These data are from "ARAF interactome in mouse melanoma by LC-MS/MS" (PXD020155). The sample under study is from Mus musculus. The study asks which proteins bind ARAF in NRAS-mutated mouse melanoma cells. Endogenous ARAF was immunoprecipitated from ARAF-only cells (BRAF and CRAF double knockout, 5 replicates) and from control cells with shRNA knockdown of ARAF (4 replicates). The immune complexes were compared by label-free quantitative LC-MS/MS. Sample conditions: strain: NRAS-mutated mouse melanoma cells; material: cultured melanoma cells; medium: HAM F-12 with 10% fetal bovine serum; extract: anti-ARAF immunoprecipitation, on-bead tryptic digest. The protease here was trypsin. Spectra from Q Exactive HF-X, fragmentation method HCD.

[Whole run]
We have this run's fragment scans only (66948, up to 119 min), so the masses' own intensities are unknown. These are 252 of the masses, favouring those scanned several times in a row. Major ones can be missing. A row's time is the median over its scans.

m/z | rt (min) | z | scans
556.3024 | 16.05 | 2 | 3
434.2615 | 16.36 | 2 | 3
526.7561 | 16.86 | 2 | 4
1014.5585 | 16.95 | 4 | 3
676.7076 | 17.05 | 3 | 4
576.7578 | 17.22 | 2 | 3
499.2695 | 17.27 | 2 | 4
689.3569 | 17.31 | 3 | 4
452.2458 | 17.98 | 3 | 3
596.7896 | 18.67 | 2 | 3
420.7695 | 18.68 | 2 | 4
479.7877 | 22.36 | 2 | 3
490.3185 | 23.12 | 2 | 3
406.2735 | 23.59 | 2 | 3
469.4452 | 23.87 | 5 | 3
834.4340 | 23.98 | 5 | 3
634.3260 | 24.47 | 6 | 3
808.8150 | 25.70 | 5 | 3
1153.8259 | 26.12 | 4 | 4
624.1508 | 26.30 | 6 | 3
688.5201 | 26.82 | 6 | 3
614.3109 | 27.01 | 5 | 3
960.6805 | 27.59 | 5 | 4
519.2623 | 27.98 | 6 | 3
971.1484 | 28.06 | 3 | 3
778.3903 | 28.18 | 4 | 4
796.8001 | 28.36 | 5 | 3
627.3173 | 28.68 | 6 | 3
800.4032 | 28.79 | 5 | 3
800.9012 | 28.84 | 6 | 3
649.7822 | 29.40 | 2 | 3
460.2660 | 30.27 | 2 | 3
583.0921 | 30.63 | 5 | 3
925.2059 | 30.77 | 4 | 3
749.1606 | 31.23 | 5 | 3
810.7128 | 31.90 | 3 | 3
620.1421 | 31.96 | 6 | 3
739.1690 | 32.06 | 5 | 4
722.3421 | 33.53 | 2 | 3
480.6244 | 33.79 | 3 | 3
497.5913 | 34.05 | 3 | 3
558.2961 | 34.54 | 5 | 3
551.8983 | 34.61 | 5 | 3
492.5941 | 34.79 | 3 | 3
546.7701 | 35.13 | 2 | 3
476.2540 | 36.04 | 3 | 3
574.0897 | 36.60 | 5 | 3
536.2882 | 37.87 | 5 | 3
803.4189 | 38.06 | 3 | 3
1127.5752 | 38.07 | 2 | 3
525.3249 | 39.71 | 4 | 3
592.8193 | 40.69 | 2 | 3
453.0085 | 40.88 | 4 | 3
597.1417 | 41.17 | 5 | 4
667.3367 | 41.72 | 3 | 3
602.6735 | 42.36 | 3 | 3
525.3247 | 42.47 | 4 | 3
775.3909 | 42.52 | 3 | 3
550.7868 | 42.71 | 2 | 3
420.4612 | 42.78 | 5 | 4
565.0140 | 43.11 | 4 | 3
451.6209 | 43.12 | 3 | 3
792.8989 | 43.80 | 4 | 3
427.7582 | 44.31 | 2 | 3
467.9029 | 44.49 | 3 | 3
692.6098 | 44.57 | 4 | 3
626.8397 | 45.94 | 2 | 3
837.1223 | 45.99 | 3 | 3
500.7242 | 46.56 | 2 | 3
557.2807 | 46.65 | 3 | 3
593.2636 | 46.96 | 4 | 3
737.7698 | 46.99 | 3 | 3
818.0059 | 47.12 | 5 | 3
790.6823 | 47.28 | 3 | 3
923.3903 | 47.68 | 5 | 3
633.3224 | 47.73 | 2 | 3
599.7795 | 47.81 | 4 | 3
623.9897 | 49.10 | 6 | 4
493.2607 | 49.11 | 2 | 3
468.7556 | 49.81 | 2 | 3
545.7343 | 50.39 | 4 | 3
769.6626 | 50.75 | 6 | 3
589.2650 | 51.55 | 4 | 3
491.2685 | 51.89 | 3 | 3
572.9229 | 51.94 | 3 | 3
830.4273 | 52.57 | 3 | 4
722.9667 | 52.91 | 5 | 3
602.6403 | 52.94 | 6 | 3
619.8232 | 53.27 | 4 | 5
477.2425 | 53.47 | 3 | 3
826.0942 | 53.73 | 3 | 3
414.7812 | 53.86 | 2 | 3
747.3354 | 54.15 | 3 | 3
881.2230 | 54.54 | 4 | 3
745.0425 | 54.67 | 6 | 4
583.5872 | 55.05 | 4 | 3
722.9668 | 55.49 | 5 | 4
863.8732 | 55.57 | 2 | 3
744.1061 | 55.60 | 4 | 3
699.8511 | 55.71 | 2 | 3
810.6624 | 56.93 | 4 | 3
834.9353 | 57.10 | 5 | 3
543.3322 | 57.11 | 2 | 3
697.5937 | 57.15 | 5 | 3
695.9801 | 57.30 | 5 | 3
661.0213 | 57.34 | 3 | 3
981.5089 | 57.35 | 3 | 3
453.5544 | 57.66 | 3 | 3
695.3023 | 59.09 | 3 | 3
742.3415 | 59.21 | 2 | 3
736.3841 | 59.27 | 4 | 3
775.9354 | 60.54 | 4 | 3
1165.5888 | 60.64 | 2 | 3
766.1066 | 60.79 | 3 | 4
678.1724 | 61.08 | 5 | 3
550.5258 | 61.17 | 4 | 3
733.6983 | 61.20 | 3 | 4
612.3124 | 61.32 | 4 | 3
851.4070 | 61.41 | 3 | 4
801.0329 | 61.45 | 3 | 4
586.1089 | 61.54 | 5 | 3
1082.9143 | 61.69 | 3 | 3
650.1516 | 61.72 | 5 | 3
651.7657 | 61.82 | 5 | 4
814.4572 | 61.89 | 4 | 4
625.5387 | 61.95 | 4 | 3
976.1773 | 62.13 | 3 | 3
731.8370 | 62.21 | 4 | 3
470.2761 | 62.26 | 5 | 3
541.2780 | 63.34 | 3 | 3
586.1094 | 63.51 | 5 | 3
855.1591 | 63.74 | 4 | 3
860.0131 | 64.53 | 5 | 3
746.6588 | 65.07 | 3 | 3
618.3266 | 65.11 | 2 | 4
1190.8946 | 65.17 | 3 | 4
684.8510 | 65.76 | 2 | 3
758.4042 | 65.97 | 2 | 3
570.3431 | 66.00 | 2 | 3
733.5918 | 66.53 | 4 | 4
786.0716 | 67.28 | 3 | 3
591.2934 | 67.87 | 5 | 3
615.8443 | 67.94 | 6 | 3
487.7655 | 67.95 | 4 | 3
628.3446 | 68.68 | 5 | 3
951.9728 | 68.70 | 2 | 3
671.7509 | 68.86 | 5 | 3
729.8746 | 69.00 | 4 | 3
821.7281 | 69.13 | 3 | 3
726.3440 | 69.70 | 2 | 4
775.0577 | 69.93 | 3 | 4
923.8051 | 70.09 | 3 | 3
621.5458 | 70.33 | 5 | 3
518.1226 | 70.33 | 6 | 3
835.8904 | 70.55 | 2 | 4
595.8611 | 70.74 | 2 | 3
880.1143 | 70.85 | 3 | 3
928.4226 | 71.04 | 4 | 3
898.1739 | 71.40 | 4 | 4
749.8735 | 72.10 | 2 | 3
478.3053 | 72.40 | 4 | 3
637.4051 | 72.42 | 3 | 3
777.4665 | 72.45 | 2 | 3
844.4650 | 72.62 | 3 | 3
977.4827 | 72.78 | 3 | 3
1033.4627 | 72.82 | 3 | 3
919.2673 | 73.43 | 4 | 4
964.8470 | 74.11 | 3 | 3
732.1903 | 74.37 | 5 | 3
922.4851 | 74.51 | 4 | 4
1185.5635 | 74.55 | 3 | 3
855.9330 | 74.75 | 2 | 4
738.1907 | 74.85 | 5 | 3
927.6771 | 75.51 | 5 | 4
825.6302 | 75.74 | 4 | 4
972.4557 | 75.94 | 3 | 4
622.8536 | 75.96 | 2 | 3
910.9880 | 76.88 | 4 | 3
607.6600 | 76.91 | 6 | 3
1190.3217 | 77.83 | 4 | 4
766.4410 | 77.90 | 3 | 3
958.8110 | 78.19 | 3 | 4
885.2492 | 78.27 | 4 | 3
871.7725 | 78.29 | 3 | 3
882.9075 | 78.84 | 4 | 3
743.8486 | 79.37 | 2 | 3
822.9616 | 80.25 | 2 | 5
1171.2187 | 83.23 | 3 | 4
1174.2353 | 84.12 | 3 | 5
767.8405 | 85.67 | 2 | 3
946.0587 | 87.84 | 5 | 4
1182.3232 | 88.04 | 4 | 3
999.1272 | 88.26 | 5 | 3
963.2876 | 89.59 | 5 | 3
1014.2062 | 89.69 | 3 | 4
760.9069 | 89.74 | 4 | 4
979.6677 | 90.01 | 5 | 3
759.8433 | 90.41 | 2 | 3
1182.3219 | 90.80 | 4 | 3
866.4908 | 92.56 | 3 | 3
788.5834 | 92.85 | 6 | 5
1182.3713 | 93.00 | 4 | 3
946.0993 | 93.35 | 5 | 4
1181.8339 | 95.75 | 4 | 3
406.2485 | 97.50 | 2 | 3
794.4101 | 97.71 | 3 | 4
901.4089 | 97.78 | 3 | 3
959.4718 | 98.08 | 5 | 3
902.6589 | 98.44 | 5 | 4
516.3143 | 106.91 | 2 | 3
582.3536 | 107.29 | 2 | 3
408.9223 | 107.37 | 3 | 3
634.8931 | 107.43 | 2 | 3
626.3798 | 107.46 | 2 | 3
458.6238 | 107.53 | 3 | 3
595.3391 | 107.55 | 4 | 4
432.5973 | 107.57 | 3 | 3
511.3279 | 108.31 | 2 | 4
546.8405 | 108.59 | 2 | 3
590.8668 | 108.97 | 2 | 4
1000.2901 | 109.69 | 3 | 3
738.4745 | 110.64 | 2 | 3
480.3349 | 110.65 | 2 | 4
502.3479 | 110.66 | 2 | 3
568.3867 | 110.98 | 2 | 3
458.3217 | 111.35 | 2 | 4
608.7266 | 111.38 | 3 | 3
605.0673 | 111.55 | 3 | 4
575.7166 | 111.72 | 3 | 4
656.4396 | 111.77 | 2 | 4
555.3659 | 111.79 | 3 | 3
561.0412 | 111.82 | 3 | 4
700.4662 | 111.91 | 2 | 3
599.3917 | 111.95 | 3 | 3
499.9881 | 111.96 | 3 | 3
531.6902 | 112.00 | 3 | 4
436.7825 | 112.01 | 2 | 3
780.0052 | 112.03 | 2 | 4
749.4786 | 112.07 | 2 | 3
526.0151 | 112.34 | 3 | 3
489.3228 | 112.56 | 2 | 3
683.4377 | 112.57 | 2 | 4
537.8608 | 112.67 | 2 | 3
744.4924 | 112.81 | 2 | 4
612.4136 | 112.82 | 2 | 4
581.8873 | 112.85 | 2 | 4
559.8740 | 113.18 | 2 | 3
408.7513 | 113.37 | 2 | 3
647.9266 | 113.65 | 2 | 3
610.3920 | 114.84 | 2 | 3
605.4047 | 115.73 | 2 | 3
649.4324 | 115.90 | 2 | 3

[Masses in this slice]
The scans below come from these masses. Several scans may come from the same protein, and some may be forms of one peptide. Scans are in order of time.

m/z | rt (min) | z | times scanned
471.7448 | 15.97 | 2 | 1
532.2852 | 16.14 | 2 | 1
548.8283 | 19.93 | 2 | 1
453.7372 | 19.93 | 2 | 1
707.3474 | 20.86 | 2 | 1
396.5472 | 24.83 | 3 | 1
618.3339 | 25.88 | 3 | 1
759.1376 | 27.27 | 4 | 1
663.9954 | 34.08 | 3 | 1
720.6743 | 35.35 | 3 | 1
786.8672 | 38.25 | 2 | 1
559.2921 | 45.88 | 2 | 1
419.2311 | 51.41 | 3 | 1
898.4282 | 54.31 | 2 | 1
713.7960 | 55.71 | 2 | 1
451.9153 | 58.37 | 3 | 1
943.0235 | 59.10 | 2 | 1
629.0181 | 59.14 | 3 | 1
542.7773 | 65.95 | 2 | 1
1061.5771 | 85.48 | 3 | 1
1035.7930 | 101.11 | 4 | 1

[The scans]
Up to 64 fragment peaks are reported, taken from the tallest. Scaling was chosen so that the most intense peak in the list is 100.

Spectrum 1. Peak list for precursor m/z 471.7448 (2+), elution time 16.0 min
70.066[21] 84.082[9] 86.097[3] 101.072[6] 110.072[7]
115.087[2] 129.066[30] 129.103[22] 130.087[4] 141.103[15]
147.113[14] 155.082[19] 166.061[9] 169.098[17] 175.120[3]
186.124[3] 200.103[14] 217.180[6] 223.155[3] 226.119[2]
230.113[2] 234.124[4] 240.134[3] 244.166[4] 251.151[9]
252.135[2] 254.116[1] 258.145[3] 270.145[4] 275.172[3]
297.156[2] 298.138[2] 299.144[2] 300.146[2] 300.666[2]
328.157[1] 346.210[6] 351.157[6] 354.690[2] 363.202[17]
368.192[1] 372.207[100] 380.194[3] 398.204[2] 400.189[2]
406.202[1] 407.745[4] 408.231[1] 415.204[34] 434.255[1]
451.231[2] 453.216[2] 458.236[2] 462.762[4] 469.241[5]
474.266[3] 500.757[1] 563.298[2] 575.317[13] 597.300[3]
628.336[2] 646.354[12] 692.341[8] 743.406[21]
Leading candidate: IHEERMK (prob. 0.99)
From: Arginine and glutamate-rich protein 1 (Arglu1, Q3UL36)
Peak annotations: 147.113 [y1]; 434.255 [y3]; 563.298 [y4]; 692.341 [y5]; 415.204 [y6++]; 251.151 [b2]; 380.194 [b3]; 129.103 [y1-H2O]; 130.087 [y1-NH3]; 406.202 [y6-H2O++]; 223.155 [a2]; 84.082 [immonium K-NH3]; 86.097 [immonium L/I]; 110.072 [immonium H]
Apparently also in the isolation window: AGAPATQAQK (2+), giving 129.066 [b2]; 200.103 [b3]; 275.172 [y2]; 297.156 [b4]; 346.210 [y3]; 368.192 [b5]; 469.241 [b6]; 474.266 [y4]; 575.317 [y5]; 597.300 [b7]; 646.354 [y6]; 743.406 [y7]

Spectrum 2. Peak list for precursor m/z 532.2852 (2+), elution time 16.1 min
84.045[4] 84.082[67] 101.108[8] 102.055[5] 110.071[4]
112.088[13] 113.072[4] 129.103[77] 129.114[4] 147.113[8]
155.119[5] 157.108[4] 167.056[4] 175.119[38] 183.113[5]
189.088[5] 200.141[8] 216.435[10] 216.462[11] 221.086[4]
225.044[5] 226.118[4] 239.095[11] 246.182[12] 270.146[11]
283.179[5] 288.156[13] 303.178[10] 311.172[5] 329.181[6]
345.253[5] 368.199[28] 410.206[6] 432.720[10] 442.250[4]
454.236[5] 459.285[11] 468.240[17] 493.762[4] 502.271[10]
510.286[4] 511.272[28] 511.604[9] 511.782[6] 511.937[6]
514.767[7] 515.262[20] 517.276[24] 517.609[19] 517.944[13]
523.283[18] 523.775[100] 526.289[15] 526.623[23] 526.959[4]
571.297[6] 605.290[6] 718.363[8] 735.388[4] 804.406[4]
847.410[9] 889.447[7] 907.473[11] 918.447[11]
Leading candidate: KAEFERQR (prob. 0.99)
From: Arginine and glutamate-rich protein 1 (Arglu1, Q3UL36)
Peak annotations: 175.119 [y1]; 303.178 [y2]; 459.285 [y3]; 735.388 [y5]; 368.199 [y5++]; 432.720 [y6++]; 468.240 [y7++]; 200.141 [b2]; 329.181 [b3]; 605.290 [b5]; 889.447 [b7]; 157.108 [y1-H2O]; 442.250 [y3-NH3]; 571.297 [y4-NH3]; 718.363 [y5-NH3]; 847.410 [y6-NH3]; 918.447 [y7-NH3]; 183.113 [b2-NH3]; 311.172 [b3-H2O]; 101.108 [a1]; 523.283 [precursor-H2O++]; 523.775 [precursor-NH3++]; 84.045 [immonium E-H2O]; 84.082 [immonium K-NH3]; 102.055 [immonium E]; 112.088 [immonium R-NH3]; 129.114 [immonium R]

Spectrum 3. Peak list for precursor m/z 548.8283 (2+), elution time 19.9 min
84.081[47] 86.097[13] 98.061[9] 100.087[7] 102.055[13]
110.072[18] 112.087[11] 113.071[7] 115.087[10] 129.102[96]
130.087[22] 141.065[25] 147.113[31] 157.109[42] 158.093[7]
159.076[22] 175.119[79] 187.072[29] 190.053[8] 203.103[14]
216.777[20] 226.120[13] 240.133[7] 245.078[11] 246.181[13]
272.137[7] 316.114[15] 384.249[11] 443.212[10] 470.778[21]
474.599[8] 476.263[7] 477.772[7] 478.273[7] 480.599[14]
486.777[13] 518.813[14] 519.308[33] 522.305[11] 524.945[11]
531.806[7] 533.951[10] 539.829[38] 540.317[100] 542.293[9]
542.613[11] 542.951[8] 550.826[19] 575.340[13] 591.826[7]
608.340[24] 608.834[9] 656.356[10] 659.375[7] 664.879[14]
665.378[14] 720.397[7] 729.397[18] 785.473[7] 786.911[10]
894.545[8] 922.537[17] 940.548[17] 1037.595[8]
Leading candidate: RPALHPLHR (prob. 0.99)
From: Myotubularin-related protein 13 (Sbf2, E9PXF8)
Peak annotations: 175.119 [y1]; 659.375 [y5]; 940.548 [y8]; 470.778 [y8++]; 575.340 [b5]; 785.473 [b7]; 922.537 [b8]; 157.109 [y1-H2O]; 158.093 [y1-NH3]; 894.545 [a8]; 540.317 [precursor-NH3++]; 86.097 [immonium L/I]; 110.072 [immonium H]; 112.087 [immonium R-NH3]

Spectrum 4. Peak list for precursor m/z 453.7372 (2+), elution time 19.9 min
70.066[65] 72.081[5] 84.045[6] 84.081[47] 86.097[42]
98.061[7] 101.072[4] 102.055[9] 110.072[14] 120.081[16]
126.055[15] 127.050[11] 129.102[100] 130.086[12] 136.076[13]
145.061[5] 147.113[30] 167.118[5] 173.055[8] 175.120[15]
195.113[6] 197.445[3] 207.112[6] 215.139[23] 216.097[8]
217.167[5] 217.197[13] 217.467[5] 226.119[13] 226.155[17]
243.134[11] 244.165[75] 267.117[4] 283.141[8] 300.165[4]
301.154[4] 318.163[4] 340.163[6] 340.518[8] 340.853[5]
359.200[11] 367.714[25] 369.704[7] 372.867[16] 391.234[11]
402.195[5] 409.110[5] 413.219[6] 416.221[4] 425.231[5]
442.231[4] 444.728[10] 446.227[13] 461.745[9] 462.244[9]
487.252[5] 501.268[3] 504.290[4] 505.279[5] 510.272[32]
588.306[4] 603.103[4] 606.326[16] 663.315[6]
Leading candidate: GDKTNFPK (prob. 0.99)
From: Peptidyl-prolyl cis-trans isomerase FKBP3 (Fkbp3, Q62446)
Peak annotations: 147.113 [y1]; 244.165 [y2]; 391.234 [y3]; 505.279 [y4]; 606.326 [y5]; 367.714 [y6++]; 425.231 [y7++]; 173.055 [b2]; 301.154 [b3]; 402.195 [b4]; 663.315 [b6]; 129.102 [y1-H2O]; 130.086 [y1-NH3]; 226.155 [y2-H2O]; 588.306 [y5-H2O]; 359.200 [y6-NH3++]; 416.221 [y7-H2O++]; 283.141 [b3-H2O]; 145.061 [a2]; 444.728 [precursor-H2O++]; 70.066 [immonium P]; 84.081 [immonium K-NH3]; 120.081 [immonium F]

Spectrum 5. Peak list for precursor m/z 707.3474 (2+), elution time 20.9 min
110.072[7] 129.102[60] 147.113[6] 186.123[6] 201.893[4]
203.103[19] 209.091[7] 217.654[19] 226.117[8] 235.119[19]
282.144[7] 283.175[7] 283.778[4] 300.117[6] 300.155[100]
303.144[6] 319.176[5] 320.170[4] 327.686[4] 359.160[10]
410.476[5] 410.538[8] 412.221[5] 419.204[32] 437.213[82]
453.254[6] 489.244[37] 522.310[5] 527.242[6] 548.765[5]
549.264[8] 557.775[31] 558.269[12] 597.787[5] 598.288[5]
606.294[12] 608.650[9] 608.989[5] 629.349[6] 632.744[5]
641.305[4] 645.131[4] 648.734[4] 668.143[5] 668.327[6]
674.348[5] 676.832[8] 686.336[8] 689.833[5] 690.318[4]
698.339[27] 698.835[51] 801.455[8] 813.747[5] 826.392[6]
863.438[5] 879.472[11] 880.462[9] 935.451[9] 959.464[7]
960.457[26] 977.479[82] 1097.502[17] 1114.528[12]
Leading candidate: YRSIRGEDHPPS (prob. 0.90)
From: Mediator of RNA polymerase II transcription subunit 10 (Med10, Q9CXU0)
Peak annotations: 203.103 [y2]; 300.155 [y3]; 437.213 [y4]; 320.170 [b2]; 977.479 [b8]; 489.244 [b8++]; 1114.528 [b9]; 557.775 [b9++]; 606.294 [b10++]; 282.144 [y3-H2O]; 419.204 [y4-H2O]; 303.144 [b2-NH3]; 959.464 [b8-H2O]; 960.457 [b8-NH3]; 1097.502 [b9-NH3]; 548.765 [b9-H2O++]; 549.264 [b9-NH3++]; 597.787 [b10-NH3++]; 698.339 [precursor-H2O++]; 698.835 [precursor-NH3++]; 235.119 [HP internal]; 110.072 [immonium H]; 598.288 [b10-NH3++ isotope]

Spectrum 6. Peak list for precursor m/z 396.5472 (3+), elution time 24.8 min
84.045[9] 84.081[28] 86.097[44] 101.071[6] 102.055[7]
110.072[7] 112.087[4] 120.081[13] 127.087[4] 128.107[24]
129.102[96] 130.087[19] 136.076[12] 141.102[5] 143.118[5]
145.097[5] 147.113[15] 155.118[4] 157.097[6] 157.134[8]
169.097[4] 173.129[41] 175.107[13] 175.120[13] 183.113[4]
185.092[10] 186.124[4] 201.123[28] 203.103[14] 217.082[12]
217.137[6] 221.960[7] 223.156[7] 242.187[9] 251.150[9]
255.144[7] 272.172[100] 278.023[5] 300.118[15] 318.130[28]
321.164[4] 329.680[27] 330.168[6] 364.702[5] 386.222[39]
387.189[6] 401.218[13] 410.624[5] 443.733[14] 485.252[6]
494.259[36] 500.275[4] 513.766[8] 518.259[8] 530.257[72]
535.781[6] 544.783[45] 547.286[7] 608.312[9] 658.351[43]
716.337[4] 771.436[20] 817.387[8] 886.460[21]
Leading candidate: VTTDLKEEPR (prob. 0.99)
From: Myotubularin-related protein 13 (Sbf2, E9PXF8)
Peak annotations: 175.120 [y1]; 272.172 [y2]; 401.218 [y3]; 530.257 [y4]; 658.351 [y5]; 329.680 [y5++]; 771.436 [y6]; 386.222 [y6++]; 886.460 [y7]; 443.733 [y7++]; 494.259 [y8++]; 544.783 [y9++]; 201.123 [b2]; 255.144 [y2-NH3]; 321.164 [y5-NH3++]; 485.252 [y8-H2O++]; 535.781 [y9-H2O++]; 183.113 [b2-H2O]; 173.129 [a2]; 175.107 [TT-CO internal]; 185.092 [TT-H2O internal]; 203.103 [TT internal]; 217.082 [TD internal]; 242.187 [LK internal]; 300.118 [TTD-H2O internal]; 318.130 [TTD internal]; 330.168 [TDL internal]; 387.189 [KEE internal]; 500.275 [LKEE internal]; 84.045 [immonium E-H2O]; 84.081 [immonium K-NH3]; 86.097 [immonium L/I]; 102.055 [immonium E]; 112.087 [immonium R-NH3]

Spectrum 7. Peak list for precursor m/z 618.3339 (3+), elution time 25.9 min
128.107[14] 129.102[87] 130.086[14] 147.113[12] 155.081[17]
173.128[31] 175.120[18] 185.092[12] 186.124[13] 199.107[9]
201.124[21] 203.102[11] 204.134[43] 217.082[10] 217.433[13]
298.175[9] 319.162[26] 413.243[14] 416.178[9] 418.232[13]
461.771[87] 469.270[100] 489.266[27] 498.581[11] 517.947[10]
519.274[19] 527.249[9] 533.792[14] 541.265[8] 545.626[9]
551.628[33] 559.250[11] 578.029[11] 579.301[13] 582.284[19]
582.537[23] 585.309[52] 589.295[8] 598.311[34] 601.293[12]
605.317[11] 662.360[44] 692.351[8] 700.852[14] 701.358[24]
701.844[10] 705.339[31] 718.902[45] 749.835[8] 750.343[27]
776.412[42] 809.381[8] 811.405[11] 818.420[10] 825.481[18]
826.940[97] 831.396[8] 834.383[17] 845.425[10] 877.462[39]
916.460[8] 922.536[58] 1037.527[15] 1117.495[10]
Relative to scan 6, this peptide measures about 665.36 Da heavier. Shared peaks include that scan's b2 and y1. Moved by the same mass, divided by the ion's charge: scan 6's y5++ to 662.360 (y11++ here), y6++ to 718.902 (y12++ here), y7++ to 776.412 (y13++ here), y8++ to 826.940 (y14++ here), y9++ to 877.462 (y15++ here).
Leading candidate: VTTDLKEEPRTAHSLR (prob. 0.99)
From: Myotubularin-related protein 13 (Sbf2, E9PXF8)
Peak annotations: 175.120 [y1]; 469.270 [y8++]; 533.792 [y9++]; 598.311 [y10++]; 662.360 [y11++]; 718.902 [y12++]; 776.412 [y13++]; 517.947 [y13+++]; 826.940 [y14++]; 551.628 [y14+++]; 877.462 [y15++]; 201.124 [b2]; 916.460 [b8]; 585.309 [b10++]; 818.420 [y14-NH3++]; 173.128 [a2]

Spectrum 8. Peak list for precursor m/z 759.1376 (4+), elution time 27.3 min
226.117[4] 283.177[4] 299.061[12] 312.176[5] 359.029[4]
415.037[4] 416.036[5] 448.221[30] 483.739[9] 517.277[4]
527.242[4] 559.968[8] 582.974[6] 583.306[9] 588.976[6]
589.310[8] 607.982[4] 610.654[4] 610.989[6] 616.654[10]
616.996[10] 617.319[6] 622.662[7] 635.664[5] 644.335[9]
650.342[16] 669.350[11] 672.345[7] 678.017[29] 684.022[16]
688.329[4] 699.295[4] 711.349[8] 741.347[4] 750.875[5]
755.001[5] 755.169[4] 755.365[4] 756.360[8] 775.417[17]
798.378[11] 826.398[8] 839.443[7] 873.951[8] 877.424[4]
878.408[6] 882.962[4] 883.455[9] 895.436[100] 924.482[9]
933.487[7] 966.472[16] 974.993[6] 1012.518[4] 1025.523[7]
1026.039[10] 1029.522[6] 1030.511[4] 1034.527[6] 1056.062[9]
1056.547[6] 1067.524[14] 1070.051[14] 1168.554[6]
Leading candidate: RPALHPLHRGLGEDQSTTTAPSNGVEHR (prob. 0.90)
From: Myotubularin-related protein 13 (Sbf2, E9PXF8)
Peak annotations: 312.176 [y2]; 711.349 [y6]; 798.378 [y7]; 895.436 [y8]; 448.221 [y8++]; 966.472 [y9]; 483.739 [y9++]; 1067.524 [y10]; 1168.554 [y11]; 775.417 [b14++]; 517.277 [b14+++]; 839.443 [b15++]; 559.968 [b15+++]; 882.962 [b16++]; 588.976 [b16+++]; 933.487 [b17++]; 622.662 [b17+++]; 1034.527 [b19++]; 1070.051 [b20++]; 877.424 [y8-H2O]; 878.408 [y8-NH3]; 873.951 [b16-H2O++]; 924.482 [b17-H2O++]; 974.993 [b18-H2O++]; 1025.523 [b19-H2O++]; 589.310 [b16+++ isotope]

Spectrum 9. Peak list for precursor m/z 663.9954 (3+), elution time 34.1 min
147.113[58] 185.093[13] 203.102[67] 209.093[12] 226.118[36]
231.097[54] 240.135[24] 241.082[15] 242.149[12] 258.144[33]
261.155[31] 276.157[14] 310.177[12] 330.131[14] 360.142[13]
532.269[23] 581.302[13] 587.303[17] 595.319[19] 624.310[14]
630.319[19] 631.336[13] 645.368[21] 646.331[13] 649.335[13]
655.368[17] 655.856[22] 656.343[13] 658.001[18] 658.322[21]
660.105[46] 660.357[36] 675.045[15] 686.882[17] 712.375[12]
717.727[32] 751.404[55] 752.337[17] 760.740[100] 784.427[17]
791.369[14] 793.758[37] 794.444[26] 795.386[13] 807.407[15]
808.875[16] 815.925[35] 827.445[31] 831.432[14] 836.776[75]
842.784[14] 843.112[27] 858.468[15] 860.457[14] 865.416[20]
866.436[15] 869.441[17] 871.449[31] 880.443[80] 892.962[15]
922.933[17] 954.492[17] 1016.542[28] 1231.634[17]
Leading candidate: TEEEEKEDRAAQSLLNK (prob. 0.99)
From: ATP-dependent RNA helicase DDX19A (Ddx19a, Q61655)
Peak annotations: 147.113 [y1]; 261.155 [y2]; 686.882 [y12++]; 751.404 [y13++]; 815.925 [y14++]; 880.443 [y15++]; 587.303 [y15+++]; 231.097 [b2]; 360.142 [b3]; 752.337 [b13++]; 808.875 [b14++]; 865.416 [b15++]; 807.407 [y14-NH3++]; 871.449 [y15-H2O++]; 203.102 [a2]; 658.001 [precursor-H2O+++]; 658.322 [precursor-NH3+++]

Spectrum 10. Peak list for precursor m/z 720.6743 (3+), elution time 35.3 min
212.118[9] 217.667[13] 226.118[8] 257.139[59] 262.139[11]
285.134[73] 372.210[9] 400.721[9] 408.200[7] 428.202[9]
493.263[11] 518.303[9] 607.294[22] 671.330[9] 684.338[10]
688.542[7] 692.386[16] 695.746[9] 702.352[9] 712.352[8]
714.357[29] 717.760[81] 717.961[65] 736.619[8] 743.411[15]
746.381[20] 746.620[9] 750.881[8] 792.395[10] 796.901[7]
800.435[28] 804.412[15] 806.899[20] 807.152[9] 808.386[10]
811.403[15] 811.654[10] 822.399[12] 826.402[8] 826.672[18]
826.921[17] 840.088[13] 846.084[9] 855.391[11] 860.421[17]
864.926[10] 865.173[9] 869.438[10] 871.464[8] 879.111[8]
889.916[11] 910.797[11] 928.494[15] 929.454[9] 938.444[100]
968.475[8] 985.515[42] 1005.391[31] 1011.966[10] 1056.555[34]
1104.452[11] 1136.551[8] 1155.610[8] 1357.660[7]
Leading candidate: HFPYEESDVAGGAGPQSQRK (prob. 0.99)
From: Myotubularin-related protein 13 (Sbf2, E9PXF8)
Peak annotations: 518.303 [y4]; 743.411 [y6]; 372.210 [y6++]; 800.435 [y7]; 400.721 [y7++]; 871.464 [y8]; 928.494 [y9]; 985.515 [y10]; 493.263 [y10++]; 1056.555 [y11]; 1155.610 [y12]; 1357.660 [y14]; 808.386 [y16++]; 889.916 [y17++]; 938.444 [y18++]; 1011.966 [y19++]; 285.134 [b2]; 1005.391 [b8]; 1104.452 [b9]; 968.475 [y10-NH3]; 257.139 [a2]; 226.118 [PQ internal]

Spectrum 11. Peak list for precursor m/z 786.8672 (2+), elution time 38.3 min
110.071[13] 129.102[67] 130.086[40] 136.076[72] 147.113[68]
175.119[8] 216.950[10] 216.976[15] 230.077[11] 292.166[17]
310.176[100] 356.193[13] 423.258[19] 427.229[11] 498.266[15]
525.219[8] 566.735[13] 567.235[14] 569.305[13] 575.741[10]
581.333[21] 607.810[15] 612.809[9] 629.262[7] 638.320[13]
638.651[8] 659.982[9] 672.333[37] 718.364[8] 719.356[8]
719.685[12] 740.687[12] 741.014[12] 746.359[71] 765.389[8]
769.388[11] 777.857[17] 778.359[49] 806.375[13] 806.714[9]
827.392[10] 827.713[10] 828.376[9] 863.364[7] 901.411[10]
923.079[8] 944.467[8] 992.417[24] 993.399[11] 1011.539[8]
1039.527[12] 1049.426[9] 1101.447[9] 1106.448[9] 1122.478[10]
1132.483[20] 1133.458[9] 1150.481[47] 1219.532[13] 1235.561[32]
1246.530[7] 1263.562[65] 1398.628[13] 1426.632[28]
Leading candidate: NDENRSFEGTLYK (prob. 0.99)
From: Myotubularin-related protein 13 (Sbf2, E9PXF8)
Peak annotations: 147.113 [y1]; 310.176 [y2]; 423.258 [y3]; 581.333 [y5]; 944.467 [y8]; 607.810 [y10++]; 672.333 [y11++]; 230.077 [b2]; 629.262 [b5]; 863.364 [b7]; 992.417 [b8]; 1049.426 [b9]; 525.219 [b9++]; 1150.481 [b10]; 575.741 [b10++]; 1263.562 [b11]; 1426.632 [b12]; 129.102 [y1-H2O]; 130.086 [y1-NH3]; 292.166 [y2-H2O]; 1132.483 [b10-H2O]; 1133.458 [b10-NH3]; 566.735 [b10-H2O++]; 567.235 [b10-NH3++]; 1246.530 [b11-NH3]; 1122.478 [a10]; 1235.561 [a11]; 1398.628 [a12]; 777.857 [precursor-H2O++]; 778.359 [precursor-NH3++]; 136.076 [immonium Y]

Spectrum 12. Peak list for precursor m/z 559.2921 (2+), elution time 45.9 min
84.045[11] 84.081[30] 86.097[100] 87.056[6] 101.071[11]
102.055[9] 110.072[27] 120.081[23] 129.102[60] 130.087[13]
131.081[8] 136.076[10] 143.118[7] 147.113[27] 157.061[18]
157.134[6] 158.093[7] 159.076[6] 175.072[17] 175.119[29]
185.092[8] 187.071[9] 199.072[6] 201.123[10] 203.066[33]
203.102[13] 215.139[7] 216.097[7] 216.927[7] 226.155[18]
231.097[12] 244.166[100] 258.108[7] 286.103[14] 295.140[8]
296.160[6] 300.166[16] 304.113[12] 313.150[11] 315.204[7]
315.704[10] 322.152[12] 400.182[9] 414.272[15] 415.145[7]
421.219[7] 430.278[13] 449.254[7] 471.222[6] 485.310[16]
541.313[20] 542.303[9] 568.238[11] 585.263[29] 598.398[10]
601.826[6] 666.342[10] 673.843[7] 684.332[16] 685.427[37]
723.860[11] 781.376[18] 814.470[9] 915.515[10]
Leading candidate: SDTESLAGLPK (prob. 0.99)
From: Tyrosine-protein phosphatase non-receptor type 13 (Ptpn13, Q64512)
Peak annotations: 147.113 [y1]; 244.166 [y2]; 414.272 [y4]; 485.310 [y5]; 598.398 [y6]; 685.427 [y7]; 814.470 [y8]; 915.515 [y9]; 203.066 [b2]; 304.113 [b3]; 129.102 [y1-H2O]; 130.087 [y1-NH3]; 226.155 [y2-H2O]; 449.254 [y9-H2O++]; 286.103 [b3-H2O]; 415.145 [b4-H2O]; 175.072 [a2]; 201.123 [SL internal]; 203.102 [TE-CO internal]; 231.097 [TE internal]; 84.045 [immonium E-H2O]; 84.081 [immonium K-NH3]; 86.097 [immonium L/I]; 102.055 [immonium E]

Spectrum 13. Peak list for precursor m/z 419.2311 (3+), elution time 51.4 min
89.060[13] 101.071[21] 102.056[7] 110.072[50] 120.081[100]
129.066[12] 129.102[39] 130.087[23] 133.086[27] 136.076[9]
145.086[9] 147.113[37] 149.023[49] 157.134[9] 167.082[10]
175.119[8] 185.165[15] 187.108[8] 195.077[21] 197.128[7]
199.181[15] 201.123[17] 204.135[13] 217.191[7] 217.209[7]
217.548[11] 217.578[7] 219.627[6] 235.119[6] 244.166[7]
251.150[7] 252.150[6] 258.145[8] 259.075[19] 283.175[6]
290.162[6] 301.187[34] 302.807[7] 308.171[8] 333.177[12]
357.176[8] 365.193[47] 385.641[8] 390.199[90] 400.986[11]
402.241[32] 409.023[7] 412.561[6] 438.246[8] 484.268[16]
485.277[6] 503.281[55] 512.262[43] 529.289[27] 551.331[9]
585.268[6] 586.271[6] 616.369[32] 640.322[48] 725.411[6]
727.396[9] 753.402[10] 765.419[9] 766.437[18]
Leading candidate: HGLGFQIIGGEK (prob. 0.99)
From: Tyrosine-protein phosphatase non-receptor type 13 (Ptpn13, Q64512)
Peak annotations: 147.113 [y1]; 333.177 [y3]; 390.199 [y4]; 503.281 [y5]; 616.369 [y6]; 308.171 [b3]; 365.193 [b4]; 512.262 [b5]; 640.322 [b6]; 753.402 [b7]; 129.102 [y1-H2O]; 130.087 [y1-NH3]; 258.145 [y2-H2O]; 485.277 [y5-H2O]; 727.396 [y7-NH3]; 290.162 [b3-H2O]; 484.268 [a5]; 725.411 [a7]; 357.176 [IGGE internal]; 101.071 [immonium Q]; 102.056 [immonium E]; 110.072 [immonium H]; 120.081 [immonium F]

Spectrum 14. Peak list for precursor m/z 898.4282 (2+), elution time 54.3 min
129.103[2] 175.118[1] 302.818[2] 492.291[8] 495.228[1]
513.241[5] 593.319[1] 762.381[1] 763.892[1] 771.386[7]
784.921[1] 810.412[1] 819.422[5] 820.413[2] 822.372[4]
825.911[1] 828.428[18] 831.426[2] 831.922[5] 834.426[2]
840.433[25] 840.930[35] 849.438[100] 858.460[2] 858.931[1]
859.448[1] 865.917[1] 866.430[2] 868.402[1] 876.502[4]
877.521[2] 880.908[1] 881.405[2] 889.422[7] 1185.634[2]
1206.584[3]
Leading candidate: ERASS(ph)PPDRIDIFGR (prob. 0.70); else ERAS(ph)SPPDRIDIFGR (prob. 0.15)
From: Arginine and glutamate-rich protein 1 (Arglu1, Q3UL36)
Peak annotations (top candidate): 175.118 [y1]; 492.291 [y4]; 876.502 [y7]; 1185.634 [y10]; 593.319 [y10++]; 784.921 [y14-H3PO4++]; 513.241 [b5-H3PO4]; 822.372 [b8-H3PO4]; 1206.584 [b11-H3PO4]; 762.381 [b14-H3PO4++]; 849.438 [precursor-H3PO4++]; 889.422 [precursor-H2O++]

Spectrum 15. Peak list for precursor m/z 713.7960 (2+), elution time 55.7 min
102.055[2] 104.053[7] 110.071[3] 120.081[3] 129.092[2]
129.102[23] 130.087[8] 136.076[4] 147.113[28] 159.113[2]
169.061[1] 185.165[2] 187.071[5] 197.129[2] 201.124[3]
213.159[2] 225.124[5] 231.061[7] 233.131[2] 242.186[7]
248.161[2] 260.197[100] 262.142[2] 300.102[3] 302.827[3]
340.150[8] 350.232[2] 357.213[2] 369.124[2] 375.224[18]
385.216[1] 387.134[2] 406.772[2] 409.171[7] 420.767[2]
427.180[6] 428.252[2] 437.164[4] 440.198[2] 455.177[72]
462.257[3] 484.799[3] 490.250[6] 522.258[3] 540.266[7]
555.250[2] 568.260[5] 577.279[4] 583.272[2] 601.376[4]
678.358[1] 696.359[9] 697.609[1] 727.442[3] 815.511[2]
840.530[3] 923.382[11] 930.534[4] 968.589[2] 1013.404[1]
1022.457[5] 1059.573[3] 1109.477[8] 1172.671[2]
Leading candidate: unassigned

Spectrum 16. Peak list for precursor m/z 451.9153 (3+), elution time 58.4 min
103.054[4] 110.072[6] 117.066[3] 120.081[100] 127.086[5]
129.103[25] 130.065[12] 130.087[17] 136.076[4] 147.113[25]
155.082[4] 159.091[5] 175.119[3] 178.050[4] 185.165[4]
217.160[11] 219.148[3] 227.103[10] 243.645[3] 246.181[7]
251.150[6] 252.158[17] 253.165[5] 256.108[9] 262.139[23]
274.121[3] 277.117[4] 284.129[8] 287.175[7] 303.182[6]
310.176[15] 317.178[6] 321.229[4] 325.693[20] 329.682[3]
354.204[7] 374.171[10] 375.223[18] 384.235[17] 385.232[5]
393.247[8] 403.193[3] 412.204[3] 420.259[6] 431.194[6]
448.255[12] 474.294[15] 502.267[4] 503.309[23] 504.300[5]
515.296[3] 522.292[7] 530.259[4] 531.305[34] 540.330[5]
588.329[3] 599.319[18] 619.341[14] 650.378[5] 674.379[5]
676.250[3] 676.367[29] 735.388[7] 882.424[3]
Leading candidate: LRNFFGPEFVK (prob. 0.99)
From: Tyrosine-protein phosphatase non-receptor type 13 (Ptpn13, Q64512)
Peak annotations: 147.113 [y1]; 246.181 [y2]; 393.247 [y3]; 522.292 [y4]; 619.341 [y5]; 310.176 [y5++]; 676.367 [y6]; 384.235 [b3]; 531.305 [b4]; 735.388 [b6]; 129.103 [y1-H2O]; 130.087 [y1-NH3]; 329.682 [y6-H2O++]; 253.165 [b2-NH3]; 127.086 [b2-NH3++]; 503.309 [a4]; 155.082 [GP internal]; 227.103 [PE internal]; 277.117 [EF internal]; 374.171 [PEF internal]; 431.194 [FGPE internal]; 120.081 [immonium F]

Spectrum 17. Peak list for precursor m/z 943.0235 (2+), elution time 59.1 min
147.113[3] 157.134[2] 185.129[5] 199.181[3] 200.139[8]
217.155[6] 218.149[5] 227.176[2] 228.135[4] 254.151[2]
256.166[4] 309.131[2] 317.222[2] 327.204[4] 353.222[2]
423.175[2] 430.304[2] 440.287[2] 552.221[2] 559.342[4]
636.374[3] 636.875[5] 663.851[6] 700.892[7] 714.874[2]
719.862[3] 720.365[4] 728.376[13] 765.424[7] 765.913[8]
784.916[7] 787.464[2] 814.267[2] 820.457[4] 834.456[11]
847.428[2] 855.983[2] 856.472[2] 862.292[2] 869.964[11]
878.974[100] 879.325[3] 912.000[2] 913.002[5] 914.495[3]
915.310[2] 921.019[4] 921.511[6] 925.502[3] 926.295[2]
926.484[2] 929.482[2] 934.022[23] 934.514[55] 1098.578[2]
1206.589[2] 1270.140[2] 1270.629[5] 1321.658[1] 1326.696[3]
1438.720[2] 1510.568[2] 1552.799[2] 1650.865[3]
Leading candidate: LIEEETARRVEELVAK (prob. 0.99)
From: Arginine and glutamate-rich protein 1 (Arglu1, Q3UL36)
Peak annotations: 147.113 [y1]; 218.149 [y2]; 317.222 [y3]; 430.304 [y4]; 559.342 [y5]; 787.464 [y7]; 636.374 [y11++]; 700.892 [y12++]; 765.424 [y13++]; 227.176 [b2]; 1098.578 [b9]; 1326.696 [b11]; 663.851 [b11++]; 728.376 [b12++]; 784.916 [b13++]; 834.456 [b14++]; 869.964 [b15++]; 200.139 [y2-H2O]; 1438.720 [b12-NH3]; 719.862 [b12-NH3++]; 1650.865 [b14-NH3]; 199.181 [a2]; 934.022 [precursor-H2O++]; 934.514 [precursor-NH3++]; 636.875 [y11++ isotope]; 720.365 [b12-NH3++ isotope]

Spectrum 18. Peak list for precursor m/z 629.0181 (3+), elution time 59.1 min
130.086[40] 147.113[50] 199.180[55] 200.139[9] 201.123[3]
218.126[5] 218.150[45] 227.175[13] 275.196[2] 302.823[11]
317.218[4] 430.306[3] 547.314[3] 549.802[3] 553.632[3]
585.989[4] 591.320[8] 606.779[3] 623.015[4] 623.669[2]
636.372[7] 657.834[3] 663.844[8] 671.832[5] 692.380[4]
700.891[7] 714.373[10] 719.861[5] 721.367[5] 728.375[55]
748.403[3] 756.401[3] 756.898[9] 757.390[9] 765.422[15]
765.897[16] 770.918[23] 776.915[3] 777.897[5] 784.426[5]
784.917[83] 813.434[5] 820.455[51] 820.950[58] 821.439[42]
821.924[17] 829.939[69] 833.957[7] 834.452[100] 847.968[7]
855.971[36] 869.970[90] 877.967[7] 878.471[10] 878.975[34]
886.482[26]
The same neutral mass as scan 17, at another charge and at about the same time. Recurring here: that scan's b15++, y1, y2, y3, y4, y11++, y12++ and y13++.
Leading candidate: LIEEETARRVEELVAK (prob. 0.99)
From: Arginine and glutamate-rich protein 1 (Arglu1, Q3UL36)
Peak annotations: 147.113 [y1]; 218.150 [y2]; 317.218 [y3]; 430.306 [y4]; 636.372 [y11++]; 700.891 [y12++]; 765.422 [y13++]; 829.939 [y14++]; 553.632 [y14+++]; 886.482 [y15++]; 591.320 [y15+++]; 227.175 [b2]; 549.802 [b9++]; 728.375 [b12++]; 784.917 [b13++]; 834.452 [b14++]; 869.970 [b15++]; 130.086 [y1-NH3]; 200.139 [y2-H2O]; 201.123 [y2-NH3]; 692.380 [y12-NH3++]; 756.898 [y13-NH3++]; 877.967 [y15-NH3++]; 719.861 [b12-NH3++]; 199.180 [a2]; 623.015 [precursor-H2O+++]; 878.471 [y15-NH3++ isotope]

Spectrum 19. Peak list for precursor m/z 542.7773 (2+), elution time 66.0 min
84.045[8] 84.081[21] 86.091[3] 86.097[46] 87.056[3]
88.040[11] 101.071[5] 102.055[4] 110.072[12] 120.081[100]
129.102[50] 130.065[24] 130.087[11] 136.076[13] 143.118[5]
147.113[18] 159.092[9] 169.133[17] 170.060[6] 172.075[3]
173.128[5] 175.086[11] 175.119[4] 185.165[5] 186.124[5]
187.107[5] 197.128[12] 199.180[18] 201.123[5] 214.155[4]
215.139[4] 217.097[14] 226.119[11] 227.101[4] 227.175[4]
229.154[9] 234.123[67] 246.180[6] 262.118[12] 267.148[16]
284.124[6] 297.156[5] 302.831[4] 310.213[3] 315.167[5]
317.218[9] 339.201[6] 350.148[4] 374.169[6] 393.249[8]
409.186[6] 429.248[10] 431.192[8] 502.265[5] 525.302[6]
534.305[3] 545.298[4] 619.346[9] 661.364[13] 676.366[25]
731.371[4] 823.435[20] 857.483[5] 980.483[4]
Relative to scan 16, this peptide measures about 269.18 Da lighter. Recurring here: scan 16's y1, y2, y3, y5 and y6. Moved by the same mass: scan 16's b4 to 262.118 (b2 here).
Leading candidate: NFFGPEFVK (prob. 0.99)
From: Tyrosine-protein phosphatase non-receptor type 13 (Ptpn13, Q64512)
Peak annotations: 147.113 [y1]; 246.180 [y2]; 393.249 [y3]; 619.346 [y5]; 676.366 [y6]; 823.435 [y7]; 262.118 [b2]; 409.186 [b3]; 129.102 [y1-H2O]; 130.087 [y1-NH3]; 229.154 [y2-NH3]; 87.056 [a1]; 234.123 [a2]; 284.124 [GPE internal]; 374.169 [PEF internal]; 431.192 [FGPE internal]; 84.045 [immonium E-H2O]; 84.081 [immonium K-NH3]; 102.055 [immonium E]; 120.081 [immonium F]

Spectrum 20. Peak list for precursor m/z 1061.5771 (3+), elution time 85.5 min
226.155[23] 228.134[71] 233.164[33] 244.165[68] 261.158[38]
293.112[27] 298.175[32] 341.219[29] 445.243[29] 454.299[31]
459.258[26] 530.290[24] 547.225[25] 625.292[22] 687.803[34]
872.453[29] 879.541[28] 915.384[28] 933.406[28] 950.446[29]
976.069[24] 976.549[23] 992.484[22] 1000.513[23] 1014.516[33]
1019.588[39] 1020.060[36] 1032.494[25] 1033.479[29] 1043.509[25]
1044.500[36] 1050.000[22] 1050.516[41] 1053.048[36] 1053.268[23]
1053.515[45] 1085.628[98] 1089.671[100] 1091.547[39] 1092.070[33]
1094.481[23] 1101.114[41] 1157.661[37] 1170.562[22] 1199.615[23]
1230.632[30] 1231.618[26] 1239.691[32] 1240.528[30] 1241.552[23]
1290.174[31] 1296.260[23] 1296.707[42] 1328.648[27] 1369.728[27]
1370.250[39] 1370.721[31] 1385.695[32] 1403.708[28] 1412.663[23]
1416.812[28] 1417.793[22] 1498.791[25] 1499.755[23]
Leading candidate: SPIFFNYLYSPVEVEALKPNVNVSSLKK (prob. 0.90)
From: Myotubularin-related protein 13 (Sbf2, E9PXF8)
Peak annotations: 1085.628 [y10]; 976.069 [y18++]; 1019.588 [y19++]; 1101.114 [y20++]; 1157.661 [y21++]; 1369.728 [y24++]; 298.175 [b3]; 445.243 [b4]

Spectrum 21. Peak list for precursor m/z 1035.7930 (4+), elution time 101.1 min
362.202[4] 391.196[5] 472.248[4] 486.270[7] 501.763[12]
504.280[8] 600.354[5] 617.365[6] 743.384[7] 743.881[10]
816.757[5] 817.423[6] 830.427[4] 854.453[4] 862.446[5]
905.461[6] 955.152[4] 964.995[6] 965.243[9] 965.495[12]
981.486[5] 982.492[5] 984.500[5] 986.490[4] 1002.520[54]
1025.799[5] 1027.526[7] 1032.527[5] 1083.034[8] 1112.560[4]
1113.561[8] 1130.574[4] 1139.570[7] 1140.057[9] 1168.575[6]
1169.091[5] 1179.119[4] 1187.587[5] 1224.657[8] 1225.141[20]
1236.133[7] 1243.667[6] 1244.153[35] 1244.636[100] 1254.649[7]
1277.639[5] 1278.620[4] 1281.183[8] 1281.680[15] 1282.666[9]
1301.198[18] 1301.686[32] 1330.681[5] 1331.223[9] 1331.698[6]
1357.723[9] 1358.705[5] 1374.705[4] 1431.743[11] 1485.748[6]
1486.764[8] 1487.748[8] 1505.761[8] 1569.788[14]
Leading candidate: FDHLEEHLEKFVEN(deam)IRQLGIIVSDFQPSSQAGLSQK (prob. 0.60); else FDHLEEHLEKFVENIRQLGIIVSDFQPSSQAGLSQK with an M+1 precursor (prob. 0.15); else FDHLEEHLEKFVENIRQ(deam)LGIIVSDFQPSSQAGLSQK (prob. 0.15)
From: Mediator of RNA polymerase II transcription subunit 10 (Med10, Q9CXU0)
Peak annotations (top candidate): 362.202 [y3]; 905.461 [y9]; 1002.520 [y10]; 501.763 [y10++]; 1130.574 [y11]; 1277.639 [y12]; 1244.153 [y23++]; 1431.743 [y26++]; 1331.698 [y35+++]; 1278.620 [b10]; 1140.057 [b18++]; 1168.575 [b19++]; 1225.141 [b20++]; 1281.680 [b21++]; 1374.705 [b23++]; 955.152 [b24+++]; 1505.761 [b25++]; 1569.788 [b26++]; 984.500 [y10-H2O]; 1112.560 [y11-H2O]; 1113.561 [y11-NH3]; 1486.764 [y27-H2O++]; 504.280 [EKFV internal]

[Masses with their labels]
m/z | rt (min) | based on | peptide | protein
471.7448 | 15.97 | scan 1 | IHEERMK | Arglu1
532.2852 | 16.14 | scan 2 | KAEFERQR | Arglu1
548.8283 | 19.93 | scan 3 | RPALHPLHR | Sbf2
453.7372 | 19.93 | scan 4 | GDKTNFPK | Fkbp3
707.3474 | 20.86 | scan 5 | YRSIRGEDHPPS | Med10
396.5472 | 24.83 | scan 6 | VTTDLKEEPR | Sbf2
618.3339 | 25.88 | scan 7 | VTTDLKEEPRTAHSLR | Sbf2
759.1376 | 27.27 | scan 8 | RPALHPLHRGLGEDQSTTTAPSNGVEHR | Sbf2
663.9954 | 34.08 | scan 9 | TEEEEKEDRAAQSLLNK | Ddx19a
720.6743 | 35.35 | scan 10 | HFPYEESDVAGGAGPQSQRK | Sbf2
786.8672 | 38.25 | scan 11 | NDENRSFEGTLYK | Sbf2
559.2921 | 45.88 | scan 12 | SDTESLAGLPK | Ptpn13
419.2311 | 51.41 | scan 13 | HGLGFQIIGGEK | Ptpn13
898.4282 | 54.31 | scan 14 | ERASS(ph)PPDRIDIFGR (site uncertain) | Arglu1
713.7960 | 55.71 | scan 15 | unknown | -
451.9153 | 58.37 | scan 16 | LRNFFGPEFVK | Ptpn13
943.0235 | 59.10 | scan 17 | LIEEETARRVEELVAK | Arglu1
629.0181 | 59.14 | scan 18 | LIEEETARRVEELVAK | Arglu1
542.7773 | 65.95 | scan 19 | NFFGPEFVK | Ptpn13
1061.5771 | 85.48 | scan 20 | SPIFFNYLYSPVEVEALKPNVNVSSLKK | Sbf2
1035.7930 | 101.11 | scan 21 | FDHLEEHLEKFVEN(deam)IRQLGIIVSDFQPSSQAGLSQK (uncertain) | Med10

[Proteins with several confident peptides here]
- Scans 1, 2, 14, 17 and 18: 4 peptides of Arginine and glutamate-rich protein 1 (Arglu1, Q3UL36). These scans cover residues 71-85, 105-112, 123-138 and 231-237 of its 271 residues.
- Scans 3, 6, 7, 8, 10, 11 and 20: 7 peptides of Myotubularin-related protein 13 (Sbf2, E9PXF8). These scans cover residues 1575-1602, 1626-1645, 1690-1705, 1724-1751 and 1763-1775 of its 1872 residues.
- Scans 5 and 21: 2 peptides of Mediator of RNA polymerase II transcription subunit 10 (Med10, Q9CXU0). These scans cover residues 5-40 and 124-135 of its 135 residues.
- Scans 12, 13, 16 and 19: 4 peptides of Tyrosine-protein phosphatase non-receptor type 13 (Ptpn13, Q64512). These scans cover residues 526-536, 1002-1012 and 1093-1104 of its 2453 residues.